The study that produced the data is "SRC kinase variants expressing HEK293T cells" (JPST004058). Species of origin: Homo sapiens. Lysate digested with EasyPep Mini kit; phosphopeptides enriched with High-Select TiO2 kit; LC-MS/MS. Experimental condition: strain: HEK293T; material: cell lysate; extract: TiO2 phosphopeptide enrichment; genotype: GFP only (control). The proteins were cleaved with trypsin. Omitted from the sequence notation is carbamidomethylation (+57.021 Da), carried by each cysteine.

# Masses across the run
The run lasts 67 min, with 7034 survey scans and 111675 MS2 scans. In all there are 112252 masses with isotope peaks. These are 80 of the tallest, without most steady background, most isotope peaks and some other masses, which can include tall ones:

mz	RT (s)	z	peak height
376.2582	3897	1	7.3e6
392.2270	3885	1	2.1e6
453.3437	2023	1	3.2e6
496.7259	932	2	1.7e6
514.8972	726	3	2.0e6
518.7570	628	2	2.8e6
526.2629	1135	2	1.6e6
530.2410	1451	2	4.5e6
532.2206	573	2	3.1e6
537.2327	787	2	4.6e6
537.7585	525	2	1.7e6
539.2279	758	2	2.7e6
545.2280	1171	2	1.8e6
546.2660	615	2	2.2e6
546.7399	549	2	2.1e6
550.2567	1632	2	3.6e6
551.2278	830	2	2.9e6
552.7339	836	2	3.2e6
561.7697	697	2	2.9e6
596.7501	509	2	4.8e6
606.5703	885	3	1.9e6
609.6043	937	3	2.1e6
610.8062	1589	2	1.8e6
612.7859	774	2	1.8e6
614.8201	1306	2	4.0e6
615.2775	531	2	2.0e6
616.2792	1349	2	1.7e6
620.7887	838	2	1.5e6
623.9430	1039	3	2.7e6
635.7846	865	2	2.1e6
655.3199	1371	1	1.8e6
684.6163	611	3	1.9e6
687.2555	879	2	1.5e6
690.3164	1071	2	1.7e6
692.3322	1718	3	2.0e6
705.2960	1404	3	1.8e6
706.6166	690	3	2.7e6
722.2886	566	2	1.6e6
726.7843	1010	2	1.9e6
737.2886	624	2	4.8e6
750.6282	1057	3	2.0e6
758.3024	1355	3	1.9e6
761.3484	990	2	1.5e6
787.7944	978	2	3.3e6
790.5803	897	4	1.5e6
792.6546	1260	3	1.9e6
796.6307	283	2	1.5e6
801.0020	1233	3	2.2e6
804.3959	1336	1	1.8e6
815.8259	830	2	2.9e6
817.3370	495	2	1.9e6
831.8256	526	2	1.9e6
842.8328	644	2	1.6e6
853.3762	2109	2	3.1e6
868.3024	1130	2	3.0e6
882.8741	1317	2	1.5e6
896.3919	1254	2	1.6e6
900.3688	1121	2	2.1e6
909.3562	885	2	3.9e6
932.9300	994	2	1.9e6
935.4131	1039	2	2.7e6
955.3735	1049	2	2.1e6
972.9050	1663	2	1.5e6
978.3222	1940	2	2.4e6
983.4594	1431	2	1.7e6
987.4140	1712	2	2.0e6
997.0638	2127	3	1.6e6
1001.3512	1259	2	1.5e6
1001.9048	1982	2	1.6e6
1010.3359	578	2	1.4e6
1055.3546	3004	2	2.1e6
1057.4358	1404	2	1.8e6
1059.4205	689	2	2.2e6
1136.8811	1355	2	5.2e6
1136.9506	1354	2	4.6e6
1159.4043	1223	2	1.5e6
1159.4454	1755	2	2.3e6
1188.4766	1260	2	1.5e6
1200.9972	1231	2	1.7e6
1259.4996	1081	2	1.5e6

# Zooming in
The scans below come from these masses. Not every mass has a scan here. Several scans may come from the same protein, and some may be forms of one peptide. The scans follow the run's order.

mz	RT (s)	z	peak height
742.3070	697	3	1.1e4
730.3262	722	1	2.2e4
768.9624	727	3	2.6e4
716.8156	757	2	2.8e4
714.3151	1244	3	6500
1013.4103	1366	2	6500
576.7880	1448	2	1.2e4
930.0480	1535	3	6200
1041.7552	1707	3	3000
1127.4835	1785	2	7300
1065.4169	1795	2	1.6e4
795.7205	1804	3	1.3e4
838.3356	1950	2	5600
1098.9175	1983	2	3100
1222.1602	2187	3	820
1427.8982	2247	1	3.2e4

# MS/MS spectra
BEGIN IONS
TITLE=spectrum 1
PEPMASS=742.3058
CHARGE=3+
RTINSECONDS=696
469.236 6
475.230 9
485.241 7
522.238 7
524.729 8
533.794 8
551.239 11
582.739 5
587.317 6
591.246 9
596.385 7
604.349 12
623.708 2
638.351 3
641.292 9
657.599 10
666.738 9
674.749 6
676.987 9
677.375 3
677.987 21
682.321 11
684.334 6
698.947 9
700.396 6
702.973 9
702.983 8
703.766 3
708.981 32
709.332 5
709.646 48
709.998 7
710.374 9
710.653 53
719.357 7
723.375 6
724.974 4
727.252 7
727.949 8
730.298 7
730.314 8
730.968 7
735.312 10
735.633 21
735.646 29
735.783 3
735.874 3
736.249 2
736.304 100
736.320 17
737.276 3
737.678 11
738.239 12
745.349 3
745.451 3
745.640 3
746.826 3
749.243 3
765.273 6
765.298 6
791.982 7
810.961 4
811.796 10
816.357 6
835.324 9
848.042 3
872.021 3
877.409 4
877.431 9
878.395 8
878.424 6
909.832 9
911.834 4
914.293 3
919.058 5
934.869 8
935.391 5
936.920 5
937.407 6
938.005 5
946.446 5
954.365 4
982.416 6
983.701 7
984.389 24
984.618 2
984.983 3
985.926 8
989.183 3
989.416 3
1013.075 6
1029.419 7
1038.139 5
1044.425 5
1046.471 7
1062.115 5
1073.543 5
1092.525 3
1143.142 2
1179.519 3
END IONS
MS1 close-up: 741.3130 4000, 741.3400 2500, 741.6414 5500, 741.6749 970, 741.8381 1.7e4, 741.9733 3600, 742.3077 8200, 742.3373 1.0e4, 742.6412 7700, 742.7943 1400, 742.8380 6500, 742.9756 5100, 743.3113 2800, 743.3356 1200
Putative peptide: EKPNSGGTKS[Phospho]DS[Phospho]ASDSQEIK
Estimated confidence: 30%
Could also be: EKPNSGGT[Phospho]KSDS[Phospho]ASDSQEIK - 25%; EKPNS[Phospho]GGTKSDS[Phospho]ASDSQEIK - 10%; EKPNSGGTKS[Phospho]DSAS[Phospho]DSQEIK - 5%
Assignments under the best match:
  469.24 b4+
  524.73 b10-H2O++
  582.74 b11-NH3++
  591.25 b11++
  674.75 b12++
  709.65 precursor-H3PO4+++
  719.36 y6+
  736.30 precursor-H2O+++
  835.32 y15++
  877.43 y8+
  909.83 b17-H2O++
  935.39 y18-H3PO4++
  946.45 y9-H3PO4+
  984.39 y18++
  1044.43 y9+

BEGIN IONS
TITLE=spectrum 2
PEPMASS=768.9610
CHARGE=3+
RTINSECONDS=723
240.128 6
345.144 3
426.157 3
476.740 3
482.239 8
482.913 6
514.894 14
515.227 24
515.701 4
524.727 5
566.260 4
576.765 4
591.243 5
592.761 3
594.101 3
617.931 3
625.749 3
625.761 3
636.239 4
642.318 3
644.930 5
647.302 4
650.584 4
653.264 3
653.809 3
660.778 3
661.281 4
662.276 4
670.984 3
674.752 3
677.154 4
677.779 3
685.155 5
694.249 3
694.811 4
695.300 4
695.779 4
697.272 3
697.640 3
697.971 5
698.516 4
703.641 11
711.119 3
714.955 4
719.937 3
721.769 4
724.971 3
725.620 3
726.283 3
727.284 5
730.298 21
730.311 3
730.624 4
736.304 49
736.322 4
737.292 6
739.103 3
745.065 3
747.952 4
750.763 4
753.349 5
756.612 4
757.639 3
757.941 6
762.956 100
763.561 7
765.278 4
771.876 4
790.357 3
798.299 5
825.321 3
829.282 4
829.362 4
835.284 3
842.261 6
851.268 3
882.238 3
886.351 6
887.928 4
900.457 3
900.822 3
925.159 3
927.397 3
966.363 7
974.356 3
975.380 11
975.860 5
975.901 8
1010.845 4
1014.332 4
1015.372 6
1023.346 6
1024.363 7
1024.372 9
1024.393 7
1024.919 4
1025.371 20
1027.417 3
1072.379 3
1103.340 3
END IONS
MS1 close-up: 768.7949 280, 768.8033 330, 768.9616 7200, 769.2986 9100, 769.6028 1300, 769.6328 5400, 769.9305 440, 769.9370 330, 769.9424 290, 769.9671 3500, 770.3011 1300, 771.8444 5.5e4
Putative peptide: EKPNS[Phospho]GGTKS[Phospho]DSAS[Phospho]DSQEIK
Estimated confidence: 20%
Could also be: EKPNS[Phospho]GGTKS[Phospho]DSASDS[Phospho]QEIK - 20%; EKPNS[Phospho]GGTKSDS[Phospho]ASDS[Phospho]QEIK - 10%; EKPNS[Phospho]GGTKSDS[Phospho]AS[Phospho]DSQEIK - 10%
Assignments under the best match:
  345.14 int SQE
  524.73 b10-H3PO4++
  625.76 b12-H3PO4++
  636.24 b5+
  661.28 b13-H3PO4++
  674.75 b12++
  736.30 precursor-H3PO4+++
  753.35 b8-H3PO4+
  762.96 precursor-H2O+++
  798.30 y14-NH3++
  842.26 b15-H2O++
  851.27 b15++
  886.35 y7+
  974.36 b18-H3PO4++
  975.38 y18-H3PO4++
  975.86 y17++
  1014.33 b18-H2O++
  1015.37 y18-H2O++
  1023.35 b18++
  1024.37 y18++
  1027.42 y9-NH3+

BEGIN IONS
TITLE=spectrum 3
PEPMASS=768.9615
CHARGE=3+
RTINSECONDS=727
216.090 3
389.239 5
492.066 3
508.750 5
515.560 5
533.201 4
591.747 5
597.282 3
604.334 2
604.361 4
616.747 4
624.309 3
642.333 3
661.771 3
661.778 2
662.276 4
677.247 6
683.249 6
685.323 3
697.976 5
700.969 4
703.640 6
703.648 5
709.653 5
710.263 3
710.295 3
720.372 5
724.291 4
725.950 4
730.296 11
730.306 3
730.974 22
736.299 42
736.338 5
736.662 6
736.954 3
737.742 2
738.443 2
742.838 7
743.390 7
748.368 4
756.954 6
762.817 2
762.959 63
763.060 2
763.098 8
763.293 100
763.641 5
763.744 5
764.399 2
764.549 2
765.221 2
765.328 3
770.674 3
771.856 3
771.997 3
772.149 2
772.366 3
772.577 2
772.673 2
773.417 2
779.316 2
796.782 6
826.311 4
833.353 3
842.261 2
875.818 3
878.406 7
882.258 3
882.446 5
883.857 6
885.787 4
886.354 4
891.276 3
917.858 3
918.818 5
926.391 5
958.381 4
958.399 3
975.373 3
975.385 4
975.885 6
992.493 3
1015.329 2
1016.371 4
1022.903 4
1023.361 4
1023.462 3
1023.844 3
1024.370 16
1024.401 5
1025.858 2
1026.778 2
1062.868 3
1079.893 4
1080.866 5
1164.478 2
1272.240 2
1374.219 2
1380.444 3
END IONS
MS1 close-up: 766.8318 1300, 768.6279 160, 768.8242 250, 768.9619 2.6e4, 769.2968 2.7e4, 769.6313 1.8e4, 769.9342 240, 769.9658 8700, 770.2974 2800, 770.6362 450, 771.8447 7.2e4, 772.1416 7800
Putative peptide: unidentified

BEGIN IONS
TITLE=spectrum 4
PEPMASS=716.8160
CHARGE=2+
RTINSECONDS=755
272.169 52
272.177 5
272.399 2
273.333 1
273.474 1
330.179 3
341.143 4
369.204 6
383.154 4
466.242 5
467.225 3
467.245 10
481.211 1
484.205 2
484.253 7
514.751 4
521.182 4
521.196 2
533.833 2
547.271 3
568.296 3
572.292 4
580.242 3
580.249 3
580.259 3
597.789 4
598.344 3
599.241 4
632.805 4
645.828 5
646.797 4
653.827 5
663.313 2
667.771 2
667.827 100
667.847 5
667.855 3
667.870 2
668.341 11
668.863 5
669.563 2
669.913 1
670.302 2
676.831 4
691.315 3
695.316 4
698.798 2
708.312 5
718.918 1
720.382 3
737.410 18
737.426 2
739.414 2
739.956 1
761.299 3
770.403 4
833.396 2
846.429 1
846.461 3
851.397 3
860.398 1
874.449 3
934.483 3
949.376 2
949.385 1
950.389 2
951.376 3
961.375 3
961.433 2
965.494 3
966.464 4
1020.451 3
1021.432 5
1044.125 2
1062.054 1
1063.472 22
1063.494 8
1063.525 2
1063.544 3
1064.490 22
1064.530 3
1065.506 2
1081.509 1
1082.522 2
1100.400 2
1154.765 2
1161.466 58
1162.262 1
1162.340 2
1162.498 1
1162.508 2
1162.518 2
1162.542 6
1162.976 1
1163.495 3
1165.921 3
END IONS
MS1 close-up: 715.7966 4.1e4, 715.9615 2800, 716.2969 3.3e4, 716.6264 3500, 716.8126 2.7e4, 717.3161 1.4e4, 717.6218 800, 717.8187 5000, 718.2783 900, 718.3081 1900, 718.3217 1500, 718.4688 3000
Putative peptide: AEAEAGS[Phospho]PRPDPR
Estimated confidence: 99%
Could also be: none
Assignments:
  272.17 y2+
  369.20 y6++
  383.15 b4-H2O+
  466.24 y4-H2O+
  467.23 y4-NH3+
  481.21 y8++
  484.25 y4+
  667.83 precursor-H3PO4++
  708.31 precursor-NH3++
  720.38 y6-NH3+
  737.41 y6+
  851.40 b9-H3PO4+
  934.48 y9-H3PO4+
  949.38 b9+
  961.43 y8+
  1063.47 b11-H3PO4+
  1063.53 y10-H3PO4+
  1161.47 b11+

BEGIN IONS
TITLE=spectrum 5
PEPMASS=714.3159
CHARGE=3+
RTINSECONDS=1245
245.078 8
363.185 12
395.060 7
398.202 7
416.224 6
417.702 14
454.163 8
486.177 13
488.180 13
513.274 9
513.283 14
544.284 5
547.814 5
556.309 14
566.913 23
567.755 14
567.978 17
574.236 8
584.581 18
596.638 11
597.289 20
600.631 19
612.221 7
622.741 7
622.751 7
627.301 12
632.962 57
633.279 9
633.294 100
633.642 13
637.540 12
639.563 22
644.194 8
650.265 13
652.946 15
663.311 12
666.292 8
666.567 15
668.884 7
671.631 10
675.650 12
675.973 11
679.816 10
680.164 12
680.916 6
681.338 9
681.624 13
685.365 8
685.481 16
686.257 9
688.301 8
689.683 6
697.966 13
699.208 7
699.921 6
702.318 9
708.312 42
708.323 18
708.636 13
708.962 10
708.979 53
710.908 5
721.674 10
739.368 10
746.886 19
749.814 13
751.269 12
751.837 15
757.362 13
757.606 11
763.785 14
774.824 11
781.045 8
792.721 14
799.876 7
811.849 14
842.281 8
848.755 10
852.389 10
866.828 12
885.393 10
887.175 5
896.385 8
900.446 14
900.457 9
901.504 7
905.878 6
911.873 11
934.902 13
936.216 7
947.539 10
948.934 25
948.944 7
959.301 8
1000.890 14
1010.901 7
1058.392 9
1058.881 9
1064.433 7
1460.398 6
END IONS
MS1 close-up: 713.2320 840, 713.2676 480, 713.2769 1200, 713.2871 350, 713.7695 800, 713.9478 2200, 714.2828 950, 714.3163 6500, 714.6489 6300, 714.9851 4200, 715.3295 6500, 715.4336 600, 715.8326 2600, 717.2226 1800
Putative peptide: EDPGSGVRVS[Phospho]PKS[Phospho]PPTDQK
Estimated confidence: 70%
Could also be: EDPGSGVRVSPKS[Phospho]PPT[Phospho]DQK - 10%
Assignments under the best match:
  245.08 b2+
  486.18 b5+
  622.75 y10++
  632.96 y17+++
  633.29 y17+++ isotope
  679.82 b13-H3PO4++
  685.37 y6+
  708.31 precursor-H2O+++
  708.64 precursor-NH3+++
  799.88 y13++
  948.93 y17++
  1064.43 b10+

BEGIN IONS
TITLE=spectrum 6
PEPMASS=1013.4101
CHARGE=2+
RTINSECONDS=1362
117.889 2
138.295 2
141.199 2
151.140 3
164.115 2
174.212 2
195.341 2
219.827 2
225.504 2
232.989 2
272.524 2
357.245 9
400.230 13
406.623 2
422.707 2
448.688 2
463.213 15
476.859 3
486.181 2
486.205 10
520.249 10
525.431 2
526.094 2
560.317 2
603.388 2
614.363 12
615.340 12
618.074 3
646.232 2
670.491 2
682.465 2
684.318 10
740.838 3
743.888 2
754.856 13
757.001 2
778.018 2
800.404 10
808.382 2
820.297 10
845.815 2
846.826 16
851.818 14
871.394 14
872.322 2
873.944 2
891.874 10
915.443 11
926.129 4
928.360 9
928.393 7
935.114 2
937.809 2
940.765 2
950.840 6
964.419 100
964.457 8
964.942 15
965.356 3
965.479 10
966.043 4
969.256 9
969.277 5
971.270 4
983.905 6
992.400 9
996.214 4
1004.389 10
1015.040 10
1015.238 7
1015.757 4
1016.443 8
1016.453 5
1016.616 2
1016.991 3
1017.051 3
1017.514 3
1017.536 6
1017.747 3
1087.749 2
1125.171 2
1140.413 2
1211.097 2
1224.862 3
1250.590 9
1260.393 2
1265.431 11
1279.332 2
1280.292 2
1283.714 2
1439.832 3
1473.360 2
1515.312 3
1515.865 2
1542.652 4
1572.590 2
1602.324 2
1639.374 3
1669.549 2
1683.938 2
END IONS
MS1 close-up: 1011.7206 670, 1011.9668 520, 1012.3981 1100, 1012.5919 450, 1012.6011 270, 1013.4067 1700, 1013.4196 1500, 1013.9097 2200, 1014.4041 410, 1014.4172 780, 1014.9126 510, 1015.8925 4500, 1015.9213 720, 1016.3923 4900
Putative peptide: VAYEGS[Phospho]DS[Phospho]EKGEGAEPLK
Estimated confidence: 85%
Could also be: none
Assignments:
  357.25 y3+
  463.21 b4+
  520.25 b5+
  800.40 y8+
  846.83 y15++
  928.36 y16++
  964.42 precursor-H3PO4++
  969.26 b8+
  1004.39 precursor-H2O++
  1265.43 b11-H2O+
  1669.55 b15+

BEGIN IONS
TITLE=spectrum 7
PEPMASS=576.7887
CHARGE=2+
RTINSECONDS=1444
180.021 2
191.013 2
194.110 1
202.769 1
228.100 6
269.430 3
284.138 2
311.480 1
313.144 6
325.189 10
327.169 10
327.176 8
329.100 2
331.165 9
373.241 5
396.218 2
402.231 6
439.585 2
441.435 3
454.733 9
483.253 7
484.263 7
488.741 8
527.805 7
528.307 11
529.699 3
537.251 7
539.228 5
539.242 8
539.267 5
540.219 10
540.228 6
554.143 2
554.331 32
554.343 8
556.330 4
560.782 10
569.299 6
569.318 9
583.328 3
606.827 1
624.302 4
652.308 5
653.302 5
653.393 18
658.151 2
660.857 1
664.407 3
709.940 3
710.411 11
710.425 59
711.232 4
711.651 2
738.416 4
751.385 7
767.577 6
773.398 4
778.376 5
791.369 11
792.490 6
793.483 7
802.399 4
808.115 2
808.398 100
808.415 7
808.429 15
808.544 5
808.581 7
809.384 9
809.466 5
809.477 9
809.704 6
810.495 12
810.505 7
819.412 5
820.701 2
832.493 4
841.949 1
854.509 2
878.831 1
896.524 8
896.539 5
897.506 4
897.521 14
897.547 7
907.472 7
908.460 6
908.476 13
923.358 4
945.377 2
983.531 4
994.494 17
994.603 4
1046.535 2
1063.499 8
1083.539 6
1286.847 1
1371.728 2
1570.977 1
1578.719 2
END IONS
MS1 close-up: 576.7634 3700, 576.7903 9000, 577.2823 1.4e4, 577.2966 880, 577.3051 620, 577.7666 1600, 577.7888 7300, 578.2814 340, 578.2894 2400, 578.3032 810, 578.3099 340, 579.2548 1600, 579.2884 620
Putative peptide: ASSVGVLS[Phospho]PQK
Estimated confidence: 99%
Could also be: none
Assignments:
  228.10 b3-H2O+
  327.17 b4-H2O+
  331.17 int SSVG
  483.25 b6-H2O+
  488.74 y9-H2O++
  527.81 precursor-H3PO4++
  539.23 y4+
  554.33 y5-H3PO4+
  652.31 y5+
  653.39 y6-H3PO4+
  710.43 y7-H3PO4+
  751.39 y6+
  791.37 y7-NH3+
  808.40 y7+
  809.48 y8-H3PO4+
  896.52 y9-H3PO4+
  907.47 y8+
  908.48 b10-H3PO4+
  994.49 y9+
  1063.50 y10-H2O+

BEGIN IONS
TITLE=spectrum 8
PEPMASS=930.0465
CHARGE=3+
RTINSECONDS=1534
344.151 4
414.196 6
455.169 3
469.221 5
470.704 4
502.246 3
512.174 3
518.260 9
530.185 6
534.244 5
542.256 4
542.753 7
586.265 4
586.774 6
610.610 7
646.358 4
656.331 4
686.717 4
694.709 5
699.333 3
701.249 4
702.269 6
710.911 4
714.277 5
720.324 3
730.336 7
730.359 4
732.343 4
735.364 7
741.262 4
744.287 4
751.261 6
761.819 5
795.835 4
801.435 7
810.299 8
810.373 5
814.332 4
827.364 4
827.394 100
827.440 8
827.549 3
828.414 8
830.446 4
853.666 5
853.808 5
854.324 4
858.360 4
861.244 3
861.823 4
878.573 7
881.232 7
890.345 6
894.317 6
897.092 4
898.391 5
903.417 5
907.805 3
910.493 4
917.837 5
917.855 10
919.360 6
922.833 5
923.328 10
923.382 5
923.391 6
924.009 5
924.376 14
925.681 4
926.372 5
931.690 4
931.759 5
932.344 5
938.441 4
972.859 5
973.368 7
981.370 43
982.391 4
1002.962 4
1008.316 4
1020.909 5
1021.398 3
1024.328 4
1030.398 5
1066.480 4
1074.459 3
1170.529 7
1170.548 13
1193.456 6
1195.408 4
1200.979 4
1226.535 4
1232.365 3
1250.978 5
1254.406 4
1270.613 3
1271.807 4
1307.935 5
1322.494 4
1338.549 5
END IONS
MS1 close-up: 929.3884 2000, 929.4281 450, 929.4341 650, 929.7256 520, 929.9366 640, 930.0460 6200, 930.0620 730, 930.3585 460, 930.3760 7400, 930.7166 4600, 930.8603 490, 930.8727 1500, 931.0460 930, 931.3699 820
Putative peptide: EKS[Phospho]SDDDEMDSSLVSQQPPDNQEK
Estimated confidence: 45%
Could also be: EKSS[Phospho]DDDEMDSSLVSQQPPDNQEK - 40%
Assignments under the best match:
  414.20 y7++
  469.22 y8-H2O++
  512.17 b4+
  518.26 y4+
  542.26 y9++
  694.71 b12-H2O++
  730.34 y6+
  735.36 y13++
  751.26 b13-H2O++
  827.39 y7+
  924.38 precursor-NH3+++
  972.86 b17-NH3++
  973.37 b17-NH3++ isotope
  981.37 b17++
  1066.48 y9-NH3+
  1170.53 y10+
  1232.37 b10+

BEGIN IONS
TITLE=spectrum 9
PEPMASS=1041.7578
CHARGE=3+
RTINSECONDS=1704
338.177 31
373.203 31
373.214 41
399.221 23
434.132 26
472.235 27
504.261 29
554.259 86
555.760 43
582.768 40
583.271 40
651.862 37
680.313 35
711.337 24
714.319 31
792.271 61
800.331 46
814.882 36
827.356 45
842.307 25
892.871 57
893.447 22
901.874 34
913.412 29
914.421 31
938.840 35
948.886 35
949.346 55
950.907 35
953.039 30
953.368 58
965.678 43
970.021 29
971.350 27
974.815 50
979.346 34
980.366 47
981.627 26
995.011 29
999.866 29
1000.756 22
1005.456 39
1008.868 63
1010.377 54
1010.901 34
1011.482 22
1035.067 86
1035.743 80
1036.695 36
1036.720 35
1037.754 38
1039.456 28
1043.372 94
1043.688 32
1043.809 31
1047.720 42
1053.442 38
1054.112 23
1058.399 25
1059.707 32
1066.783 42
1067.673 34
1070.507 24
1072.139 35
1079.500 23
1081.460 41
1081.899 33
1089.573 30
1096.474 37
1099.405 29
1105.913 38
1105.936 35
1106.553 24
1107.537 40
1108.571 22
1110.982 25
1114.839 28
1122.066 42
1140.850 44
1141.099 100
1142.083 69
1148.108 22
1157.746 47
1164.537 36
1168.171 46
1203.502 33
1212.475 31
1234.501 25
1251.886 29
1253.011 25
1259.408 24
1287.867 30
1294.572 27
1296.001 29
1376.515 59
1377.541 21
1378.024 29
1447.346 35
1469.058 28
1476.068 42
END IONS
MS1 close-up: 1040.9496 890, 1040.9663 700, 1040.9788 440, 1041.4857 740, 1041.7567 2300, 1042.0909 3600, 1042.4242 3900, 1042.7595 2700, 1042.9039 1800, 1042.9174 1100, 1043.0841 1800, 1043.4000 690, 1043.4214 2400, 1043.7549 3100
Putative peptide: S[Phospho]TSVDHSSTDLESTDGMEGPPPPDACPEK
Estimated confidence: 25%
Could also be: STSVDHS[Phospho]STDLESTDGMEGPPPPDACPEK - 10%; STS[Phospho]VDHSSTDLESTDGMEGPPPPDACPEK - 5%; STSVDHSS[Phospho]TDLESTDGMEGPPPPDACPEK - 5%
Assignments under the best match:
  373.20 y3+
  554.26 y10++
  582.77 y11++
  583.27 y11++ isotope
  892.87 y17++
  913.41 y8+
  914.42 y8+ isotope
  948.89 y18-NH3++
  971.35 b18-H2O++
  980.37 b18++
  999.87 b19-H2O++
  1008.87 b19++
  1035.74 precursor-H2O+++
  1105.94 b21++
  1164.54 y11+
  1296.00 b25++

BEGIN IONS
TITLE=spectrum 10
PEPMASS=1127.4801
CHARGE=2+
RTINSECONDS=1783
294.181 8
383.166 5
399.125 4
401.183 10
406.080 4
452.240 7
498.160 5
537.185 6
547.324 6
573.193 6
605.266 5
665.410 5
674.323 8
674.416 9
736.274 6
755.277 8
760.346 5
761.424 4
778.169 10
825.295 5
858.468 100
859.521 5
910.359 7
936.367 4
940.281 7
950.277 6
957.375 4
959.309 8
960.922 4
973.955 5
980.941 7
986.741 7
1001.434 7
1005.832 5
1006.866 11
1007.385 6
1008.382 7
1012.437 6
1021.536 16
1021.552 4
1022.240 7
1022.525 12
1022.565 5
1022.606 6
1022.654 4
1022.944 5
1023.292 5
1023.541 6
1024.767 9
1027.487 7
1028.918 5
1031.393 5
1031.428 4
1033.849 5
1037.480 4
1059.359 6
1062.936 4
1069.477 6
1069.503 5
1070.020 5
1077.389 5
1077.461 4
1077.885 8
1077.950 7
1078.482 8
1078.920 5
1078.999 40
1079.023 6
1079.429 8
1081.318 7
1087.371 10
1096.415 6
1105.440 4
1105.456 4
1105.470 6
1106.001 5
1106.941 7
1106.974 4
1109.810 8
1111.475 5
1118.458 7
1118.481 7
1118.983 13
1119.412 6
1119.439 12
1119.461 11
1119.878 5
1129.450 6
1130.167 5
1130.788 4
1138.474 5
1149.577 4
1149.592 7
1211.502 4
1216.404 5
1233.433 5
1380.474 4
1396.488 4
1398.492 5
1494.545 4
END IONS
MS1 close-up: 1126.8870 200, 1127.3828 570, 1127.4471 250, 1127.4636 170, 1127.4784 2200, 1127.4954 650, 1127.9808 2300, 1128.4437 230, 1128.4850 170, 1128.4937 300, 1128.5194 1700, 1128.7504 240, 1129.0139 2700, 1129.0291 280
Putative peptide: GSSS[Phospho]VDEESFQYPSQQATVK
Estimated confidence: 30%
Could also be: GSSSVDEES[Phospho]FQYPSQQATVK - 30%; GSS[Phospho]SVDEESFQYPSQQATVK - 20%; GS[Phospho]SSVDEESFQYPSQQATVK - 5%
Assignments under the best match:
  498.16 b5+
  761.42 y7+
  858.47 y8+
  1007.39 b10-H3PO4+
  1008.38 b10-H3PO4+ isotope
  1021.54 y9+
  1078.48 precursor-H3PO4++
  1087.37 b10-H2O+
  1118.48 precursor-H2O++
  1118.98 precursor-NH3++
  1149.59 y10+
  1216.40 b11-NH3+
  1233.43 b11+
  1396.49 b12+

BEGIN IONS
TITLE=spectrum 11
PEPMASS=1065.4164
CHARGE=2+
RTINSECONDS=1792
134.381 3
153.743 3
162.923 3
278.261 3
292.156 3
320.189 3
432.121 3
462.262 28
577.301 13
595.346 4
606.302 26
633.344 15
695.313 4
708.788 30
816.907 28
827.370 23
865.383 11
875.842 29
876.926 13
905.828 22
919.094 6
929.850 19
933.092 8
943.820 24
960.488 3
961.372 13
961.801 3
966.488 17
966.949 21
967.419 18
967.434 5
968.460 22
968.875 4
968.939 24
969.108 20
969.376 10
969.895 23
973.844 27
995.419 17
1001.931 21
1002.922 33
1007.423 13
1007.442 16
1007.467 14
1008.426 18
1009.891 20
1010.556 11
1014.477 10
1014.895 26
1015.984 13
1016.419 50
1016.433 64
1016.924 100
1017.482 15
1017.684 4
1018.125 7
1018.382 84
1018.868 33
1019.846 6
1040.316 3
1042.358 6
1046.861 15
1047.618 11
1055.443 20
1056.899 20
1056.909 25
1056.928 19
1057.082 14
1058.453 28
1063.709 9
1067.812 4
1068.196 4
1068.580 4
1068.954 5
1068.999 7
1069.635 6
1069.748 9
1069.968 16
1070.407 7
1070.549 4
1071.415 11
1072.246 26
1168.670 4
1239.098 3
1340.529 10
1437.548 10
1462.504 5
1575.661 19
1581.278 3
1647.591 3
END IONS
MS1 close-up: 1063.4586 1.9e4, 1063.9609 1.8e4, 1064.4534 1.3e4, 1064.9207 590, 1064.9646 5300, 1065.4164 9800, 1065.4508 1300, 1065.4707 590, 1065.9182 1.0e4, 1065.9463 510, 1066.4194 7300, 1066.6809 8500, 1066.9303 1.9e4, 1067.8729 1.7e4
Putative peptide: YS[Phospho]EPRPWS[Phospho]STDSDSSLR
Estimated confidence: 25%
Could also be: Y[Phospho]SEPRPWS[Phospho]STDSDSSLR - 10%; YSEPRPWS[Phospho]STDS[Phospho]DSSLR - 5%
Assignments under the best match:
  432.12 a3+
  462.26 y4+
  577.30 y5+
  967.43 y9+
  1016.42 precursor-H3PO4++
  1016.92 precursor-H3PO4++ isotope
  1056.90 precursor-NH3++

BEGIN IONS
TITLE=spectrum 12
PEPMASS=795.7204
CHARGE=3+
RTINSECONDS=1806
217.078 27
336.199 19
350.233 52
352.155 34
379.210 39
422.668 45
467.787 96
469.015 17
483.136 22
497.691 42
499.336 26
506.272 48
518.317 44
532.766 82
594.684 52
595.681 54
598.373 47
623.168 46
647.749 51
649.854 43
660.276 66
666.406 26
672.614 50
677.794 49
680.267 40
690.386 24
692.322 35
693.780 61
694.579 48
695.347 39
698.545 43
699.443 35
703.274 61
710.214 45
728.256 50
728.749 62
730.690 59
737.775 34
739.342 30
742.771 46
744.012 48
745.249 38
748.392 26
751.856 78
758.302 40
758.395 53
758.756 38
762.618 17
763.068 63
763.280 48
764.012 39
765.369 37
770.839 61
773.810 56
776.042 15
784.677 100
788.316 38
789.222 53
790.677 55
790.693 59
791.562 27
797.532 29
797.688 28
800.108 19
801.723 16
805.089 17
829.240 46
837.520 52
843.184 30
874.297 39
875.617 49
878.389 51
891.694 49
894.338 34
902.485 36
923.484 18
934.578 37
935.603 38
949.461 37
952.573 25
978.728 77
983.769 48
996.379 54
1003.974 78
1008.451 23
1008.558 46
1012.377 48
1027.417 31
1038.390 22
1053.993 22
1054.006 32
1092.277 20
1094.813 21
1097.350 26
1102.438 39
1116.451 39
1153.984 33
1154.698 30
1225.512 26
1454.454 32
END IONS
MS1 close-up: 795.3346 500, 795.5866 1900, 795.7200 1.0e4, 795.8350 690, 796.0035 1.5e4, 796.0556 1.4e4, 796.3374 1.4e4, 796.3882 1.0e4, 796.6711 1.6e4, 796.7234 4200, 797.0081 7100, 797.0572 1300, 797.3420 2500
Putative peptide: AAHVPENS[Phospho]DTEQDVLTVKPVR
Estimated confidence: 65%
Could also be: AAHVPENSDT[Phospho]EQDVLTVKPVR - 25%
Assignments under the best match:
  350.23 y6++
  379.21 b4+
  499.34 y4+
  680.27 b12++
  699.44 y6+
  737.78 b13++
  763.07 precursor-H3PO4+++
  1003.97 y17++
  1102.44 b10+
  1154.70 y10+

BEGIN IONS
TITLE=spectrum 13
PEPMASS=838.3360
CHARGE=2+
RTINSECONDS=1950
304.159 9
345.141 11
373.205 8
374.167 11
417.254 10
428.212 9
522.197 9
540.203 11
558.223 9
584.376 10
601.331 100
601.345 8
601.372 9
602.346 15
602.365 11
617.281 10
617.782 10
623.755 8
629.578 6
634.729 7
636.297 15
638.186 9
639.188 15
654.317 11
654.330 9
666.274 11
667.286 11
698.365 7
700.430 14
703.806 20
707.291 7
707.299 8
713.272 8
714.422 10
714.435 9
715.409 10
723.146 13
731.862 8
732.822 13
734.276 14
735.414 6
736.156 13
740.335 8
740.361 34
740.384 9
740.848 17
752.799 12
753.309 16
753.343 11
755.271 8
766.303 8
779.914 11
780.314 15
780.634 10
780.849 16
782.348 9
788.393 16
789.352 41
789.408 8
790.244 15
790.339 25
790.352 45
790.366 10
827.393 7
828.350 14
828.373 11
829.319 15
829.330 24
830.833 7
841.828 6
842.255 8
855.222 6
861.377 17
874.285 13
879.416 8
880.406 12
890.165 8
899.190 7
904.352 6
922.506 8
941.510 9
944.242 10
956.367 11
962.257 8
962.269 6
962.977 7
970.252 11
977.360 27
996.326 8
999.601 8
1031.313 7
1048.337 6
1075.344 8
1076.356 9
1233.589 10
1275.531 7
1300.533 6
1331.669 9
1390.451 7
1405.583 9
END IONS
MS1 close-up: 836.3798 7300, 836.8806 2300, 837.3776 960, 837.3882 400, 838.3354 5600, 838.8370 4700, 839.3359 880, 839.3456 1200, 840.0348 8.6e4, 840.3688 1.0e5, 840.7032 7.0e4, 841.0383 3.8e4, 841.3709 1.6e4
Putative peptide: ATGDGS[Phospho]S[Phospho]PELPSLER
Estimated confidence: 99%
Could also be: none
Assignments:
  304.16 y2+
  345.14 b4+
  417.25 y3+
  601.33 y5+
  617.28 y11-H3PO4++
  617.78 y11-H3PO4++ isotope
  638.19 b7-H3PO4+
  666.27 y11++
  714.42 y6+
  736.16 b7+
  789.35 precursor-H3PO4++
  829.33 precursor-H2O++
  922.51 y8-H2O+
  944.24 b9-H2O+
  962.26 b9+
  977.36 b10-H3PO4+
  1075.34 b10+
  1076.36 b10+ isotope
  1405.58 y13-H3PO4+

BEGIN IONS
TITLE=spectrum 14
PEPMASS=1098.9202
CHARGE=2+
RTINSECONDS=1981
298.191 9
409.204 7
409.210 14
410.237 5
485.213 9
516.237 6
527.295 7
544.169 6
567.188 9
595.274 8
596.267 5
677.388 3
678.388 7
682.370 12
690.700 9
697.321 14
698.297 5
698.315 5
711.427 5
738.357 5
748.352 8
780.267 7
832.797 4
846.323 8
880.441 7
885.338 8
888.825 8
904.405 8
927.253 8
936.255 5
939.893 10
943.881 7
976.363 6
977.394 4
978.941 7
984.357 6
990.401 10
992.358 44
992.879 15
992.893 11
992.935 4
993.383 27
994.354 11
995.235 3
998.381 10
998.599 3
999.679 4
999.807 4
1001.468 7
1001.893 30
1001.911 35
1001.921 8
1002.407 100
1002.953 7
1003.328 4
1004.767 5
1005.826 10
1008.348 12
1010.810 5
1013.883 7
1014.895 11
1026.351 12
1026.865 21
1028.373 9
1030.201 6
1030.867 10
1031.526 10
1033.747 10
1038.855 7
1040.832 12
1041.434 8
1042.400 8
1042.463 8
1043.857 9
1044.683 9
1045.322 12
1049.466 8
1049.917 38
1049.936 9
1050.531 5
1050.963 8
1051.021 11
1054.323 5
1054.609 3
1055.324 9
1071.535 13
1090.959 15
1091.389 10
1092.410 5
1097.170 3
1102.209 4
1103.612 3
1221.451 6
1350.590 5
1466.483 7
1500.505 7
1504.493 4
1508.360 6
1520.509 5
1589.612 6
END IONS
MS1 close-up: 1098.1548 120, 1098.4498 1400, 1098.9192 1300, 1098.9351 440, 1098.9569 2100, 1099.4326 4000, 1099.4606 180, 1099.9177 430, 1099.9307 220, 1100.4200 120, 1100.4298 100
Putative peptide: NVPQEES[Phospho]LEDS[Phospho]DVDADFK
Estimated confidence: 90%
Could also be: none
Assignments:
  409.21 y3+
  595.27 y5+
  697.32 b6+
  976.36 y8+
  977.39 b8+
  992.36 y16++
  992.89 y17-H3PO4++
  1049.94 precursor-H3PO4++
  1091.39 y9+
  1221.45 b10+
  1500.51 y12+

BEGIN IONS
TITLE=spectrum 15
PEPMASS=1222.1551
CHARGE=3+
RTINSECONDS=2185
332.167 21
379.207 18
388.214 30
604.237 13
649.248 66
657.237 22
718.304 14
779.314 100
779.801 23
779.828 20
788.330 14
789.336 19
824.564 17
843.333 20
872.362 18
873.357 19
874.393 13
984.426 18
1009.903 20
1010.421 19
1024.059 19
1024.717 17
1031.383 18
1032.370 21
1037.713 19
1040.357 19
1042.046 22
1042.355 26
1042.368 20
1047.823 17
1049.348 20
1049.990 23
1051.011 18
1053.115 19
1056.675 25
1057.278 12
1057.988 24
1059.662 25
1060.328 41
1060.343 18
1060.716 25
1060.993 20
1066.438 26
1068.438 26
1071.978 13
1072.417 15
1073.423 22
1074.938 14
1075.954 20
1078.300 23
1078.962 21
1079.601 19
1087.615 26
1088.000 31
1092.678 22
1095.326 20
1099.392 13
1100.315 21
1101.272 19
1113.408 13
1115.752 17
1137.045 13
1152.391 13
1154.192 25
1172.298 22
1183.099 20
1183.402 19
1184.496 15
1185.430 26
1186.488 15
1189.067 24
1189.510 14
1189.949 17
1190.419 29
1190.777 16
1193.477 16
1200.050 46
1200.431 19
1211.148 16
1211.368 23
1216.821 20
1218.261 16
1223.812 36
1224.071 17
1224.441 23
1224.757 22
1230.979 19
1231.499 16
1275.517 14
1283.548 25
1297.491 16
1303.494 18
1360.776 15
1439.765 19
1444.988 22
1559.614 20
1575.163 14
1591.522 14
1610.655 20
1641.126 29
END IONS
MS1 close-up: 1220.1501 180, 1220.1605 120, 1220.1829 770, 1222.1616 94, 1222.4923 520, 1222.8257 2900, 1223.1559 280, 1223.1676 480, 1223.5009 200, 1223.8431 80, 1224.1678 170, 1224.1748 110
Putative peptide: SMLDAGPDSWGSDAEQSTSGQPYPTS[Phospho]DQEGDPGSK
Estimated confidence: 80%
Could also be: SMLDAGPDSWGSDAEQSTSGQPYPTSDQEGDPGS[Phospho]K - 5%; SMLDAGPDSWGSDAEQSTSGQPYPT[Phospho]SDQEGDPGSK - 5%
Assignments under the best match:
  332.17 b3+
  388.21 y4+
  649.25 y12++
  779.31 y14++
  843.33 y15++
  1073.42 y20++
  1099.39 y10+
  1183.40 y11-NH3+
  1186.49 b12-H2O+
  1189.51 precursor-H3PO4+++
  1200.43 y11+
  1230.98 y23++
  1297.49 y12+

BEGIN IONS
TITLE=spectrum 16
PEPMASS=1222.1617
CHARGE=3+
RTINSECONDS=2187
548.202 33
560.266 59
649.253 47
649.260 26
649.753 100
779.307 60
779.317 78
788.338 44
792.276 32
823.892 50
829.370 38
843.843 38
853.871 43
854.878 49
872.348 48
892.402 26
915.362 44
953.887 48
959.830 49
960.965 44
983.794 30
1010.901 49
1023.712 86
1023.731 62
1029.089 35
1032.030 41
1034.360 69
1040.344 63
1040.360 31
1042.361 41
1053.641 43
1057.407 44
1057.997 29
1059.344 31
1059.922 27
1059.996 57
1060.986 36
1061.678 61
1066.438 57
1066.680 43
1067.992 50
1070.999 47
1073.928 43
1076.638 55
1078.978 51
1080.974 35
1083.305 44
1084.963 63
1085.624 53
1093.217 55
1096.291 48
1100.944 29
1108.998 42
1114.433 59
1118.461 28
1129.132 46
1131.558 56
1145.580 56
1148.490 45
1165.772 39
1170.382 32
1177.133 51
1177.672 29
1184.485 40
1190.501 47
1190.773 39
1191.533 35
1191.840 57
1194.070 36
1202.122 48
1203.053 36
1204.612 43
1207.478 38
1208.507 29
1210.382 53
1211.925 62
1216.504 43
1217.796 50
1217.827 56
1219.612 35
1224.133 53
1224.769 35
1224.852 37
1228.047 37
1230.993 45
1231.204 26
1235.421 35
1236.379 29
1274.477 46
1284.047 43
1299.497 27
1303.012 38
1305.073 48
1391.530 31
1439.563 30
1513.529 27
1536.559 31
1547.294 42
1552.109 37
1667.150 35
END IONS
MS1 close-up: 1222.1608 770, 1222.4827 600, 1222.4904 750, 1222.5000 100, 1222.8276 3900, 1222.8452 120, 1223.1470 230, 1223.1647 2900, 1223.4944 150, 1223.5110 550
Putative peptide: SMLDAGPDSWGSDAEQSTSGQPYPTS[Phospho]DQEGDPGSK
Estimated confidence: 30%
Could also be: SMLDAGPDSWGSDAEQSTSGQPY[Phospho]PTSDQEGDPGSK - 25%; SMLDAGPDSWGSDAEQSTSGQPYPT[Phospho]SDQEGDPGSK - 5%
Assignments under the best match:
  560.27 y6+
  649.25 y12++
  779.31 y14++
  915.36 y17++
  1230.99 y23++
  1303.01 y25++
  1439.56 y27++
  1667.15 y32++

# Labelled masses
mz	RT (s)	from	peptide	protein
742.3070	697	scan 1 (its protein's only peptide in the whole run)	EKPNSGGTKS[Phospho]DS[Phospho]ASDSQEIK (only a guess)	NMT2, if the peptide is right (rests on one peptide)
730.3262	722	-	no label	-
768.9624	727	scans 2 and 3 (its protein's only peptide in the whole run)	EKPNS[Phospho]GGTKS[Phospho]DSAS[Phospho]DSQEIK (only a guess)	NMT2, if the peptide is right (rests on one peptide)
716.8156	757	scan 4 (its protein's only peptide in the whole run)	AEAEAGS[Phospho]PRPDPR	EPPK1 (rests on one peptide)
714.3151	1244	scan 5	EDPGSGVRVS[Phospho]PKS[Phospho]PPTDQK (uncertain)	KIAA1671, if the peptide is right
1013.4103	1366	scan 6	VAYEGS[Phospho]DS[Phospho]EKGEGAEPLK	NTHL1
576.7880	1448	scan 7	ASSVGVLS[Phospho]PQK	HMGXB4
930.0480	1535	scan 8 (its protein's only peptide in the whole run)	EKS[Phospho]SDDDEMDSSLVSQQPPDNQEK (site uncertain)	ZNF200 (rests on one peptide)
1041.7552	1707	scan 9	S[Phospho]TSVDHSSTDLESTDGMEGPPPPDACPEK (only a guess)	KIAA1671, if the peptide is right
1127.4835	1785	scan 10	GSSS[Phospho]VDEESFQYPSQQATVK (site uncertain)	HMGXB4
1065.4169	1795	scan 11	YS[Phospho]EPRPWS[Phospho]STDSDSSLR (only a guess)	R3HDM1, if the peptide is right
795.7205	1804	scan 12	AAHVPENS[Phospho]DTEQDVLTVKPVR (site uncertain)	ZNF106
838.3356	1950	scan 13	ATGDGS[Phospho]S[Phospho]PELPSLER	ZNF106
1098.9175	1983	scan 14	NVPQEES[Phospho]LEDS[Phospho]DVDADFK	KPNA3
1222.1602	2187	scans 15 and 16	SMLDAGPDSWGSDAEQSTSGQPYPTS[Phospho]DQEGDPGSK (site uncertain)	LCOR
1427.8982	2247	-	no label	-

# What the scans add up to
- Scans 7 and 10: 2 peptides of HMG domain-containing protein 4 (HMGXB4, Q9UGU5). These scans cover residues 202-221 and 490-500 of its 601 residues.
- Scans 12 and 13: 2 peptides of Zinc finger protein 106 (ZNF106, Q9H2Y7). These scans cover residues 1020-1034 and 1363-1383 of its 1883 residues.